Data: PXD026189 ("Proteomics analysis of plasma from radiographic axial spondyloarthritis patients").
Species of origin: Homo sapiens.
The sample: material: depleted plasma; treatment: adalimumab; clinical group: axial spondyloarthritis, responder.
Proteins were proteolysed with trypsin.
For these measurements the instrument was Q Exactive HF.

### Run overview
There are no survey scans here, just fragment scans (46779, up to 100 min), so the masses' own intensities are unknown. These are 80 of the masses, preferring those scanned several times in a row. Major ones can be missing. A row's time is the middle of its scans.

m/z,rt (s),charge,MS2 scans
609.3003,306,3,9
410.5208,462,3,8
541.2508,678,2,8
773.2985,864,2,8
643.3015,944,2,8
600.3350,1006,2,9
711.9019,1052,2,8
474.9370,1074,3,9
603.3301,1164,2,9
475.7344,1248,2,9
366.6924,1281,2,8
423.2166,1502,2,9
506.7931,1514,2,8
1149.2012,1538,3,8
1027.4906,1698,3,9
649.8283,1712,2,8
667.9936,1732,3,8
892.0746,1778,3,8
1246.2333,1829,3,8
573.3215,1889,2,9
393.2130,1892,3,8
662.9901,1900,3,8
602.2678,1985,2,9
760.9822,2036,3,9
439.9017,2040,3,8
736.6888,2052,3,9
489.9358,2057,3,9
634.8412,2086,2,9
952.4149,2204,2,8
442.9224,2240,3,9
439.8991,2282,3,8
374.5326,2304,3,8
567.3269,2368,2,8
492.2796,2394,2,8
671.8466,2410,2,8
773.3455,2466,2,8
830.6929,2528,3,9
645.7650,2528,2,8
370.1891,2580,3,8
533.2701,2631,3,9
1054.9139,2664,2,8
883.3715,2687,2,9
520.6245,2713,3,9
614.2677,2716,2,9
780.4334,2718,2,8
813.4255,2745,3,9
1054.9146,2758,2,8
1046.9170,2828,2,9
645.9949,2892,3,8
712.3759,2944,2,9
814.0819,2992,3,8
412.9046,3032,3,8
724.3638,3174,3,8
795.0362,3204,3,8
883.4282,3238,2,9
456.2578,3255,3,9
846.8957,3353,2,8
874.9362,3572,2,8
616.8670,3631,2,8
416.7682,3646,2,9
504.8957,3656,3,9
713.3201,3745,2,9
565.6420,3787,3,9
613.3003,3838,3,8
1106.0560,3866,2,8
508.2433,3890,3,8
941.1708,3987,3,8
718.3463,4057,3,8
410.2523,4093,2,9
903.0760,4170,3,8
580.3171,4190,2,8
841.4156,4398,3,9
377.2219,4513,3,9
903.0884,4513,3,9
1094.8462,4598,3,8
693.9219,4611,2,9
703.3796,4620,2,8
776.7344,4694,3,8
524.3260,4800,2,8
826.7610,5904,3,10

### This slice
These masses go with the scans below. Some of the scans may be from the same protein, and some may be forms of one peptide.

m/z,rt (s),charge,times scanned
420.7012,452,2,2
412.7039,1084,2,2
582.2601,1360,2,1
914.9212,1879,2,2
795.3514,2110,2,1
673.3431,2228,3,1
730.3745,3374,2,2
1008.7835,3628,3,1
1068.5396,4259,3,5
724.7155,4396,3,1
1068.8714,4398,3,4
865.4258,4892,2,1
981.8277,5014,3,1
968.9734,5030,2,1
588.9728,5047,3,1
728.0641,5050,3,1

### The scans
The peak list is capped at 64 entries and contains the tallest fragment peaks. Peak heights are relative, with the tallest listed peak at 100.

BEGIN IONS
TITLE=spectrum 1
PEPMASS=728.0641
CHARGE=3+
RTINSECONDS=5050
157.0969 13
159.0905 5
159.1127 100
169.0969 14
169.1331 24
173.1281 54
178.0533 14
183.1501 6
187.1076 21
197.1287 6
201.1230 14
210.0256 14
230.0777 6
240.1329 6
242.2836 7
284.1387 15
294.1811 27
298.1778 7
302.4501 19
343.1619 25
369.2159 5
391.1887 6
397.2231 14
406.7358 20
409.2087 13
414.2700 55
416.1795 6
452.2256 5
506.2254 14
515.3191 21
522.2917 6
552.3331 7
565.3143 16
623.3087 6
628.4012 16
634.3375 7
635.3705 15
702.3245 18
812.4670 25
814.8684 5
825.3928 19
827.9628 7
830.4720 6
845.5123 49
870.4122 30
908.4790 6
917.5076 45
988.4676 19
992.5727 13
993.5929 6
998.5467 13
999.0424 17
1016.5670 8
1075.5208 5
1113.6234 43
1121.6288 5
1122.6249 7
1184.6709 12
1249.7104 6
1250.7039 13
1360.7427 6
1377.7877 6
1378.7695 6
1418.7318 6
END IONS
Sequence: SVNDLYIQKQ(+0.98)FPILLDFK
Probability: 98%
Source protein: Heparin cofactor 2 (SERPIND1, P05546)
Ion assignments: 159.1127 a_2 | 845.5123 y_7 | 294.1811 y_2 | 343.1619 internal NDL | 187.1076 b_2 | 999.0424 y_16²⁺ isotope | 635.3705 y_5 | 506.2254 internal NDLY | 169.0969 b_2-H2O | 409.2087 y_3 | 992.5727 y_8 | 998.5467 y_16²⁺ | 1360.7427 y_11-NH3 | 1249.7104 y_10 | 1377.7877 y_11 | 416.1795 b_4 | 522.2917 y_4 | 1121.6288 y_9

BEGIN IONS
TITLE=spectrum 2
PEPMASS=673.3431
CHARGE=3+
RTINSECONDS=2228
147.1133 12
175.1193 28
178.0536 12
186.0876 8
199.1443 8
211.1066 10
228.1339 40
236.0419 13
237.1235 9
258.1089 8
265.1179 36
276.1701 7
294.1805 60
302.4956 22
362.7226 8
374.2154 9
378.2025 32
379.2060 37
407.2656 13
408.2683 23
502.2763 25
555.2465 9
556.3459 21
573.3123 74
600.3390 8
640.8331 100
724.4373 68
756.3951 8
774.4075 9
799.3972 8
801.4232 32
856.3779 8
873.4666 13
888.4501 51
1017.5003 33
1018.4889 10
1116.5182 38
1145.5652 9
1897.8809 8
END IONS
Sequence: TAKDALSSVQESQ(+0.98)VAQQAR
Probability: 95%
Source protein: Apolipoprotein C-III (APOC3, P02656)
Ion assignments: 573.3123 y_5 | 888.4501 y_8 | 1017.5003 y_9 | 801.4232 y_7 | 175.1193 y_1 | 502.2763 y_4 | 873.4666 b_9 | 774.4075 b_8 | 1145.5652 y_10 | 374.2154 y_3 | 756.3951 b_8-H2O | 600.3390 b_6

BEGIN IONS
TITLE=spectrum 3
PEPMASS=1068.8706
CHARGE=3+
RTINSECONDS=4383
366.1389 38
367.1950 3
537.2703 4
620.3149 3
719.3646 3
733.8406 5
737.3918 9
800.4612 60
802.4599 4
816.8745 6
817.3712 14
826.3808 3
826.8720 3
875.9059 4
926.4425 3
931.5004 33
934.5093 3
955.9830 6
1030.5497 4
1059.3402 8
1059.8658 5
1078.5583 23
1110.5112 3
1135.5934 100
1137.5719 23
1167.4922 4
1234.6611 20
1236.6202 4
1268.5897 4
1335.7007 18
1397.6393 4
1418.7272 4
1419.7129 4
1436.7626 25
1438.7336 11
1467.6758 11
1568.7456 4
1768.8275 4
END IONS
Sequence: HQGTITVN(+0.98)EEGTQATTVTTVGFMPLSTQVR
Probability: 80%
Competing matches: another sequence or form, probability 20%
Source protein: Heparin cofactor 2 (SERPIND1, P05546), if the peptide is right
Ion assignments: 1135.5934 y_10 | 800.4612 y_7 | 931.5004 y_8 | 1436.7626 y_13 | 1078.5583 y_9 | 1234.6611 y_11 | 1335.7007 y_12 | 1467.6758 b_14 | 737.3918 b_7 | 1419.7129 y_13-NH3 | 875.9059 b_17-H2O²⁺ | 1568.7456 b_15 | 1768.8275 b_17 | 1418.7272 y_13-H2O | 537.2703 b_5 | 1268.5897 b_12 | 826.8720 b_16-NH3²⁺ | 1110.5112 b_10 | 620.3149 b_6-H2O | 926.4425 b_18-H2O²⁺ | 826.3808 b_16-H2O²⁺

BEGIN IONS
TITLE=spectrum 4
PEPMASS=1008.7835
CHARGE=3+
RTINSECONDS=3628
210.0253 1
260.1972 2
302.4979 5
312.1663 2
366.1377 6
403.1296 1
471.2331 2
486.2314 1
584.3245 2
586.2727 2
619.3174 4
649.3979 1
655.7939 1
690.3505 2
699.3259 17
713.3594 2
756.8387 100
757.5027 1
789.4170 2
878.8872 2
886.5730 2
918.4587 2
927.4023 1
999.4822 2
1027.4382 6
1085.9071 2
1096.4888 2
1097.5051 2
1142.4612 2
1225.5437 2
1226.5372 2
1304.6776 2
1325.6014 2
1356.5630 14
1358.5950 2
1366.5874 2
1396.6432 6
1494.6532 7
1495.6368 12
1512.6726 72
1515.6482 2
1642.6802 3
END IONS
Sequence: EEEM(+15.99)ADTSYGTVKAENIIMM(+15.99)ETAQTSL
Probability: 30%
Competing matches: EEEM(+15.99)ADTSYGTVKAENIIM(+15.99)METAQTSL, probability 25%; another sequence or form, probability 45%
Source protein: Sodium/bile acid cotransporter 4 (SLC10A4, Q96EP9), if the peptide is right
Ion assignments (top candidate): 1512.6726 prec²⁺ | 1027.4382 y_9

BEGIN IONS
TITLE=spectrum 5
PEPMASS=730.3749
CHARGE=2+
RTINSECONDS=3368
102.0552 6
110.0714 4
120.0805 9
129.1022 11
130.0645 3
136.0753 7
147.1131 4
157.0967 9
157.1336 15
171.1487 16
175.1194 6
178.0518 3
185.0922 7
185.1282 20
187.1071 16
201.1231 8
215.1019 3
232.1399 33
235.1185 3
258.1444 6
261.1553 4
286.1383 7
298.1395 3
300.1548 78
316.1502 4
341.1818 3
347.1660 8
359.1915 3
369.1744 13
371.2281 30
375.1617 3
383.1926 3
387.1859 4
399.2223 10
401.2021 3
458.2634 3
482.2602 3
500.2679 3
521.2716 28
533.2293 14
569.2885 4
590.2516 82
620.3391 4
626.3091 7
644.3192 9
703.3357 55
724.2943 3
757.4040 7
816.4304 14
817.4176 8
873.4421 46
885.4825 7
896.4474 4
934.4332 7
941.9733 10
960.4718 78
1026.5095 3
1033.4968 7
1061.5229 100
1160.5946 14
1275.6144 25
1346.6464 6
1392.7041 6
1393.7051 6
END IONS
Sequence: IADVTSGLIGGEDGR
Probability: 99%
Source protein: Phosphatidylinositol-glycan-specific phospholipase D (GPLD1, P80108)
Ion assignments: 1061.5229 y_11 | 590.2516 y_6 | 960.4718 y_10 | 300.1548 b_3 | 703.3357 y_7 | 873.4421 y_9 | 232.1399 y_2 | 371.2281 a_4 | 1275.6144 y_13 | 185.1282 b_2 | 187.1071 internal DV-CO | 157.1336 a_2 | 533.2293 y_5 | 1160.5946 y_12 | 399.2223 b_4 | 644.3192 b_7 | 201.1231 internal VT | 347.1660 y_3 | 286.1383 internal ADV | 757.4040 b_8 | 626.3091 b_7-H2O | 1346.6464 y_14 | 258.1444 internal SGL | 102.0552 Imm-E | 175.1194 y_1 | 387.1859 internal ADVT | 569.2885 b_6-H2O | 316.1502 internal DVT | 359.1915 internal TSGL | 482.2602 b_5-H2O | 500.2679 b_5 | 215.1019 internal DV | 298.1395 internal DVT-H2O

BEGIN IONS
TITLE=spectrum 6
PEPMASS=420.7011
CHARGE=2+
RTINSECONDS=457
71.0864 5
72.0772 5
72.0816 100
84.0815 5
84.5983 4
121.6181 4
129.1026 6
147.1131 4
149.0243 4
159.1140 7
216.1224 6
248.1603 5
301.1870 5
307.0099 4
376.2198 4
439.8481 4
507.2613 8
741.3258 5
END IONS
Sequence: VSM(+15.99)MQTK
Probability: 90%
Competing matches: VSMM(+15.99)QTK, probability 5%
Source protein: Heparin cofactor 2 (SERPIND1, P05546)
Ion assignments (top candidate): 72.0816 Imm-V | 507.2613 y_4 | 159.1140 a_2 | 129.1026 y_1-H2O | 248.1603 y_2 | 84.0815 Imm-K-NH3 | 741.3258 y_6 | 376.2198 y_3 | 147.1131 y_1

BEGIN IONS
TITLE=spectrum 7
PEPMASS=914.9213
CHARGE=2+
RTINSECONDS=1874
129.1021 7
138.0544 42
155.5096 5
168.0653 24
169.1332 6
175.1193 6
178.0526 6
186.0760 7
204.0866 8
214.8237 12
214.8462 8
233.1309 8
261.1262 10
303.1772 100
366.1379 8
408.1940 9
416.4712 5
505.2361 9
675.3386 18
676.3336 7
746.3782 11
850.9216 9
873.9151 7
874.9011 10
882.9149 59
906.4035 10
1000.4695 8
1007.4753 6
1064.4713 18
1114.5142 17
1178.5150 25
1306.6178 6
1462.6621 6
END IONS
Sequence: M(+15.99)LFDKNGNM(+15.99)AGISDQR
Probability: 99%
Source protein: Heparin cofactor 2 (SERPIND1, P05546)
Ion assignments: 303.1772 y_2 | 882.9149 prec-CH4SO²⁺ | 1178.5150 y_11 | 1064.4713 y_10 | 675.3386 y_6 | 746.3782 y_7 | 906.4035 prec-NH3²⁺ | 261.1262 b_2 | 505.2361 y_4 | 408.1940 b_3 | 233.1309 a_2 | 1306.6178 y_12 | 1462.6621 b_14-CH4SO | 175.1193 y_1

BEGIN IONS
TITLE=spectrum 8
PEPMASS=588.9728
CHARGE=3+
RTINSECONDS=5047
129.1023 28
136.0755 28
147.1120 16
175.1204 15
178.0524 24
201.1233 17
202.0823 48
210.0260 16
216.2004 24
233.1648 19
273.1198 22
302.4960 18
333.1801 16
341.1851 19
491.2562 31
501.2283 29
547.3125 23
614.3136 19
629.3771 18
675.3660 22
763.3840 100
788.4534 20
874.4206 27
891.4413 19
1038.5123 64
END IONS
Sequence: SNALDIIFQTDLTGQ(+0.98)K
Probability: 95%
Source protein: Complement C1s subcomponent (C1S, P09871)
Ion assignments: 763.3840 y_7 | 1038.5123 y_9 | 202.0823 b_2 | 501.2283 b_5 | 129.1023 y_1-H2O | 874.4206 y_8-NH3 | 547.3125 y_5 | 273.1198 b_3 | 891.4413 y_8 | 614.3136 b_6 | 147.1120 y_1 | 333.1801 y_3

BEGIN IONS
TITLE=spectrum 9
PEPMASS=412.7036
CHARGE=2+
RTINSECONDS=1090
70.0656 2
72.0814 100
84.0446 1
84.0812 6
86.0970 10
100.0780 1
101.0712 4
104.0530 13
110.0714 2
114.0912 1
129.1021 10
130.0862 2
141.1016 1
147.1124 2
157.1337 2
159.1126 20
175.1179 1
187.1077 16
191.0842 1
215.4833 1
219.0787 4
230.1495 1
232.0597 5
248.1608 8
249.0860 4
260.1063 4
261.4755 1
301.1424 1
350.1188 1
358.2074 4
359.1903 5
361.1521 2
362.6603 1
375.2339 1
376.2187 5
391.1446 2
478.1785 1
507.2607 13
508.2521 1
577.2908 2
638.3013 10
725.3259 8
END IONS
Compared with scan 6, this peptide measures about 16.00 Da lighter. Shared peaks include that scan's y_1, y_2, y_3 and y_4. Moved by the same mass: scan 6's y_6 to 725.3259.
Sequence: VSMMQTK
Probability: 99%
Source protein: Heparin cofactor 2 (SERPIND1, P05546)
Ion assignments: 72.0814 Imm-V | 159.1126 a_2 | 187.1077 b_2 | 507.2607 y_4 | 104.0530 Imm-M | 638.3013 y_5 | 129.1021 y_1-H2O | 725.3259 y_6 | 248.1608 y_2 | 84.0812 Imm-K-NH3 | 376.2187 y_3 | 359.1903 y_3-NH3 | 260.1063 internal MQ | 358.2074 y_3-H2O | 219.0787 internal SM | 101.0712 Imm-Q | 391.1446 internal MMQ | 147.1124 y_1 | 361.1521 internal MQT | 130.0862 y_1-NH3 | 230.1495 y_2-H2O | 350.1188 internal SMM | 84.0446 Imm-Q-NH3 | 191.0842 internal SM-CO | 478.1785 internal SMMQ

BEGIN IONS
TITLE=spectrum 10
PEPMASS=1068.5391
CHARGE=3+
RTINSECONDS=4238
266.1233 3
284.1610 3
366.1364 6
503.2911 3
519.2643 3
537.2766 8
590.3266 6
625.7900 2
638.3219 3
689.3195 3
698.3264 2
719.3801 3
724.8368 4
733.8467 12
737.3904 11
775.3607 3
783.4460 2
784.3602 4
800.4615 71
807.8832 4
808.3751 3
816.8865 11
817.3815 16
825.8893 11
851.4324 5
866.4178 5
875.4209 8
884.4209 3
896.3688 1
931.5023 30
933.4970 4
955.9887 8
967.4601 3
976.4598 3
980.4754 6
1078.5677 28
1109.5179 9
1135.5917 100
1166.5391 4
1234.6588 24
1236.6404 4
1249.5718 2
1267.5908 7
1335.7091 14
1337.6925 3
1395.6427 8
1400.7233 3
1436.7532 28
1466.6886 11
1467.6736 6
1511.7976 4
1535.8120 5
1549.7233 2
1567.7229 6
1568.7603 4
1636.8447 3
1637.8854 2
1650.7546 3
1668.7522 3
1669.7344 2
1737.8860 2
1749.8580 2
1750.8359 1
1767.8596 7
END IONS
Sequence: HQGTITVNEEGTQATTVTTVGFMPLSTQVR
Probability: 99%
Source protein: Heparin cofactor 2 (SERPIND1, P05546)
Ion assignments: 1135.5917 y_10 | 800.4615 y_7 | 931.5023 y_8 | 1436.7532 y_13 | 1078.5677 y_9 | 1234.6588 y_11 | 1335.7091 y_12 | 733.8467 b_14²⁺ | 737.3904 b_7 | 1466.6886 b_14 | 825.8893 b_16-H2O²⁺ | 1109.5179 b_10 | 875.4209 b_17-H2O²⁺ | 537.2766 b_5 | 1395.6427 b_13 | 1267.5908 b_12 | 1767.8596 b_17 | 1567.7229 b_15 | 980.4754 b_9 | 590.3266 y_5 | 1535.8120 y_14 | 851.4324 b_8 | 724.8368 b_14-H2O²⁺ | 784.3602 b_15²⁺ | 1166.5391 b_11 | 1636.8447 y_15 | 775.3607 b_15-H2O²⁺ | 638.3219 b_6 | 266.1233 b_2 | 1650.7546 b_16-H2O | 719.3801 b_7-H2O | 503.2911 y_4 | 1668.7522 b_16 | 689.3195 b_13-H2O²⁺ | 976.4598 b_19-H2O²⁺ | 519.2643 b_5-H2O | 884.4209 b_17²⁺ | 1549.7233 b_15-H2O | 1737.8860 y_16 | 1249.5718 b_12-H2O | 698.3264 b_13²⁺ | 625.7900 b_12-NH3²⁺ | 1749.8580 b_17-H2O | 783.4460 y_7-NH3 | 1750.8359 b_17-NH3

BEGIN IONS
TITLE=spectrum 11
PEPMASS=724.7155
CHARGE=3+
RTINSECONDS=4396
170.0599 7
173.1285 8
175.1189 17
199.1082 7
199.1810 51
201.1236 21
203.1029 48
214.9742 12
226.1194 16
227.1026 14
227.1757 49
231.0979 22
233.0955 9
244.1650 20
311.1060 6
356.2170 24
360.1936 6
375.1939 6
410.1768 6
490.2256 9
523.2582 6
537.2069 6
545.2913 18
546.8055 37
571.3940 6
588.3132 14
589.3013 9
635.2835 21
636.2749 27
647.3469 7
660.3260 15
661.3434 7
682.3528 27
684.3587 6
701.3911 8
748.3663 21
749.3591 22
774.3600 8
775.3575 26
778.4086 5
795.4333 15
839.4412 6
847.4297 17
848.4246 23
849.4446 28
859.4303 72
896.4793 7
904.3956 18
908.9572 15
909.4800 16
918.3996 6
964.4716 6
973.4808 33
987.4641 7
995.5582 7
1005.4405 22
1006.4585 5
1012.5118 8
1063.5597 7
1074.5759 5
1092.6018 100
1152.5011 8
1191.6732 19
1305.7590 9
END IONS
Sequence: LLEVPEGRTNFDN(+0.98)DIALVR
Probability: 70%
Competing matches: LLEVPEGRTN(+0.98)FDNDIALVR, probability 15%; another sequence or form, probability 15%
Source protein: Complement C1s subcomponent (C1S, P09871)
Ion assignments (top candidate): 859.4303 y_15²⁺ | 199.1810 a_2 | 227.1757 b_2 | 973.4808 y_17²⁺ | 356.2170 b_3 | 175.1189 y_1 | 908.9572 y_16²⁺ | 589.3013 y_10²⁺ | 995.5582 b_9 | 1063.5597 y_9 | 964.4716 y_17-H2O²⁺ | 571.3940 y_5

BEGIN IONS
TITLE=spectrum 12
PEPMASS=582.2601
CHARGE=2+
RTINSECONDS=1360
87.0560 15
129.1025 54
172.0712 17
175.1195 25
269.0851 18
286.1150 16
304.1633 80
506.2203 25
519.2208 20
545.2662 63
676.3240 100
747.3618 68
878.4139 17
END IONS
Sequence: NGNMAGISDQ(+0.98)R
Probability: 99%
Source protein: Heparin cofactor 2 (SERPIND1, P05546)
Ion assignments: 676.3240 y_6 | 304.1633 y_2 | 747.3618 y_7 | 506.2203 y_4 | 175.1195 y_1 | 269.0851 b_3-NH3 | 172.0712 b_2 | 878.4139 y_8 | 286.1150 b_3 | 87.0560 a_1

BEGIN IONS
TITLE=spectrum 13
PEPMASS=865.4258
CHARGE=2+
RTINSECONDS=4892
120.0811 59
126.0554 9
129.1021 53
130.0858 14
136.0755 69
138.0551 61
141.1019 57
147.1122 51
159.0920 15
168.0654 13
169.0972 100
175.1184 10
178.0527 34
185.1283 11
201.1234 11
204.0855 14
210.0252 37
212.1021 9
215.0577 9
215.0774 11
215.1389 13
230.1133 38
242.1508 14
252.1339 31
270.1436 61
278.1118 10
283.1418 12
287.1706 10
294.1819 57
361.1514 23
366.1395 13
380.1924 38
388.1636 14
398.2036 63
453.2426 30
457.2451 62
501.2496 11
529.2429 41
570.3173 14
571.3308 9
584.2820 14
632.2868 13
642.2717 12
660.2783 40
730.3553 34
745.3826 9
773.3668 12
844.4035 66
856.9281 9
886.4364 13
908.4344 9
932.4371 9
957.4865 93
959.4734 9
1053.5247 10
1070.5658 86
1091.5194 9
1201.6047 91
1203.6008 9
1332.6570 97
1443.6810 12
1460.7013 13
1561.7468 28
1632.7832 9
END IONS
Sequence: PATQMMILNC(+57.02)IYFK
Probability: 99%
Source protein: Heparin cofactor 2 (SERPIND1, P05546)
Ion assignments: 169.0972 b_2 | 1332.6570 y_10 | 957.4865 y_7 | 1201.6047 y_9 | 1070.5658 y_8 | 136.0755 Imm-Y | 844.4035 y_6 | 398.2036 b_4 | 457.2451 y_3 | 270.1436 b_3 | 120.0811 Imm-F | 141.1019 a_2 | 294.1819 y_2 | 129.1021 y_1-H2O | 147.1122 y_1 | 529.2429 b_5 | 660.2783 b_6 | 380.1924 b_4-H2O | 230.1133 internal TQ | 730.3553 y_5 | 252.1339 b_3-H2O | 1561.7468 y_12 | 361.1514 internal TQM | 388.1636 internal LNC(+57.02) | 570.3173 y_4 | 242.1508 a_3 | 130.0858 y_1-NH3 | 886.4364 b_8 | 1460.7013 y_11 | 632.2868 a_6 | 773.3668 b_7 | 1443.6810 y_11-NH3 | 642.2717 b_6-H2O | 501.2496 a_5 | 1053.5247 y_8-NH3 | 212.1021 internal TQ-H2O | 1632.7832 y_13 | 856.9281 prec-NH3²⁺

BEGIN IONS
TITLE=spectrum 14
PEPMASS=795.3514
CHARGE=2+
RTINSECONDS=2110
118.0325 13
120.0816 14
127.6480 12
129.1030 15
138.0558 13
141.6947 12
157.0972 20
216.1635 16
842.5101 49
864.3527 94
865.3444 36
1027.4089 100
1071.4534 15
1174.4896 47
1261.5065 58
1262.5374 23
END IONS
Sequence: VGATSFYSTC(+57.02)QSN(-17.03)GK
Probability: 25%
Competing matches: VGATSFYSTC(+57.02)Q(-17.03)SNGK, probability 15%; another sequence or form, probability 60%
Source protein: Complement C1s subcomponent (C1S, P09871), if the peptide is right
Ion assignments (top candidate): 1027.4089 y_9 | 864.3527 y_8 | 1261.5065 y_11 | 1174.4896 y_10 | 157.0972 b_2 | 129.1030 a_2 | 120.0816 Imm-F

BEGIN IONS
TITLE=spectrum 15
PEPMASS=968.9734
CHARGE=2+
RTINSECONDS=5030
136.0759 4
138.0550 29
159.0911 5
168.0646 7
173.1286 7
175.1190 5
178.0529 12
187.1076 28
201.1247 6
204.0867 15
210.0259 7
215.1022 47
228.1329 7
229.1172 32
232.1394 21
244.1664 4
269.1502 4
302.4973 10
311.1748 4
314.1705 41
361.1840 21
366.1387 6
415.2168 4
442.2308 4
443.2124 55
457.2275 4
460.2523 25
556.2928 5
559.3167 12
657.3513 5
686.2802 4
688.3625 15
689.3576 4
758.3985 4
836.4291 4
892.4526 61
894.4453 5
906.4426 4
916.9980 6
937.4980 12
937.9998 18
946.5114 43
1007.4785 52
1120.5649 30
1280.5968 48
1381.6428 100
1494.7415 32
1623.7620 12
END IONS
Sequence: DVVQ(+0.98)ITC(+57.02)LDGFEVVEGR
Probability: 99%
Source protein: Complement C1s subcomponent (C1S, P09871)
Ion assignments: 1381.6428 y_12 | 892.4526 y_8 | 443.2124 b_4 | 1007.4785 y_9 | 1280.5968 y_11 | 215.1022 b_2 | 314.1705 b_3 | 229.1172 internal VQ(+0.98) | 1494.7415 y_13 | 1120.5649 y_10 | 187.1076 a_2 | 460.2523 y_4 | 361.1840 y_3 | 232.1394 y_2 | 688.3625 y_6 | 1623.7620 y_14 | 559.3167 y_5 | 201.1247 internal VQ(+0.98)-CO | 657.3513 b_6 | 556.2928 b_5 | 175.1190 y_1 | 415.2168 a_4 | 457.2275 internal EVVE

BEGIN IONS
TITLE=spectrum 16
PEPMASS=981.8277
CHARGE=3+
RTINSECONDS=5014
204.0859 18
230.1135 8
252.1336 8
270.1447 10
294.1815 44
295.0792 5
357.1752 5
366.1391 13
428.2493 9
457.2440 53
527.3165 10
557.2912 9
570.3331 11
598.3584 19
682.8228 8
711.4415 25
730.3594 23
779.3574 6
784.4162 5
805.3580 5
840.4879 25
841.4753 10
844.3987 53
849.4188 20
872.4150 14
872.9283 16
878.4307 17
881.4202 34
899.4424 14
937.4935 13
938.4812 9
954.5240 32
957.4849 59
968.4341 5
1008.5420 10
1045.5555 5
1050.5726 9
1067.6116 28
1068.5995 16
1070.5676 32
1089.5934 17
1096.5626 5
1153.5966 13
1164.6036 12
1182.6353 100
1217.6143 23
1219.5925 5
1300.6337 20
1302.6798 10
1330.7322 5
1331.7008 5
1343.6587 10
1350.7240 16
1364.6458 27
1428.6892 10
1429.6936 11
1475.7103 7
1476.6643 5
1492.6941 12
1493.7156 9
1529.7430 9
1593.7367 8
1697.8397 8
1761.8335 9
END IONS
Relative to scan 13, the neutral mass is about 1213.62 Da heavier. The peaks in common include scan 13's y_2, y_3, y_5, y_6, y_7 and y_8.
Sequence: GLIKDALENIDPATQM(+15.99)M(+15.99)ILNC(+57.02)IYFK
Probability: 99%
Source protein: Heparin cofactor 2 (SERPIND1, P05546)
Ion assignments: 1182.6353 b_11 | 957.4849 y_7 | 844.3987 y_6 | 457.2440 y_3 | 294.1815 y_2 | 881.4202 y_14²⁺ | 1070.5676 y_8 | 954.5240 b_9 | 1067.6116 b_10 | 1364.6458 y_10 | 840.4879 b_8 | 711.4415 b_7 | 730.3594 y_5 | 1217.6143 y_9 | 1300.6337 y_10-CH4SO | 849.4188 y_14-CH4SO²⁺ | 598.3584 b_6 | 1350.7240 b_13 | 872.4150 y_14-H2O²⁺ | 937.4935 b_9-NH3 | 1492.6941 y_11 | 570.3331 y_4 | 527.3165 b_5 | 270.1447 internal PAT | 1050.5726 b_10-NH3 | 1761.8335 y_14 | 1529.7430 y_12-CH4SO | 428.2493 internal IKDA | 1593.7367 y_12 | 230.1135 internal TQ | 252.1336 internal PAT-H2O | 682.8228 y_10²⁺ | 1697.8397 y_14-CH4SO | 357.1752 y_5-NH3²⁺ | 295.0792 internal M(+15.99)M(+15.99)

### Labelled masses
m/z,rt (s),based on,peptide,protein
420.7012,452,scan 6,VSM(+15.99)MQTK (site uncertain),SERPIND1
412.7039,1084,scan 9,VSMMQTK,SERPIND1
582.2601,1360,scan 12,NGNMAGISDQ(+0.98)R,SERPIND1
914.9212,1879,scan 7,M(+15.99)LFDKNGNM(+15.99)AGISDQR,SERPIND1
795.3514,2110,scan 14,VGATSFYSTC(+57.02)QSN(-17.03)GK (only a guess),"C1S, if the peptide is right"
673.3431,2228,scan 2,TAKDALSSVQESQ(+0.98)VAQQAR,APOC3
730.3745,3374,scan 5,IADVTSGLIGGEDGR,GPLD1
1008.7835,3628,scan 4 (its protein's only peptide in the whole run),EEEM(+15.99)ADTSYGTVKAENIIMM(+15.99)ETAQTSL (only a guess),"SLC10A4, if the peptide is right (rests on one peptide)"
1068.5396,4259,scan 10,HQGTITVNEEGTQATTVTTVGFMPLSTQVR,SERPIND1
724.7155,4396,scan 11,LLEVPEGRTNFDN(+0.98)DIALVR (site uncertain),C1S
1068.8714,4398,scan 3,HQGTITVN(+0.98)EEGTQATTVTTVGFMPLSTQVR (uncertain),"SERPIND1, if the peptide is right"
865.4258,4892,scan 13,PATQMMILNC(+57.02)IYFK,SERPIND1
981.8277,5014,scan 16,GLIKDALENIDPATQM(+15.99)M(+15.99)ILNC(+57.02)IYFK,SERPIND1
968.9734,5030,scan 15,DVVQ(+0.98)ITC(+57.02)LDGFEVVEGR,C1S
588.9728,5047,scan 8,SNALDIIFQTDLTGQ(+0.98)K,C1S
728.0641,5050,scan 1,SVNDLYIQKQ(+0.98)FPILLDFK,SERPIND1

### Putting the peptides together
- Scans 1, 6, 7, 9, 10, 12, 13 and 16: 7 peptides of Heparin cofactor 2 (SERPIND1, P05546). These scans cover residues 220-237, 272-296, 323-329, 416-431 and 439-468 of its 499 residues. Scan 3 may belong here too.
- Scans 8, 11 and 15: 3 peptides of Complement C1s subcomponent (C1S, P09871). These scans cover residues 265-280, 315-331 and 516-534 of its 688 residues. Scan 14 may belong here too.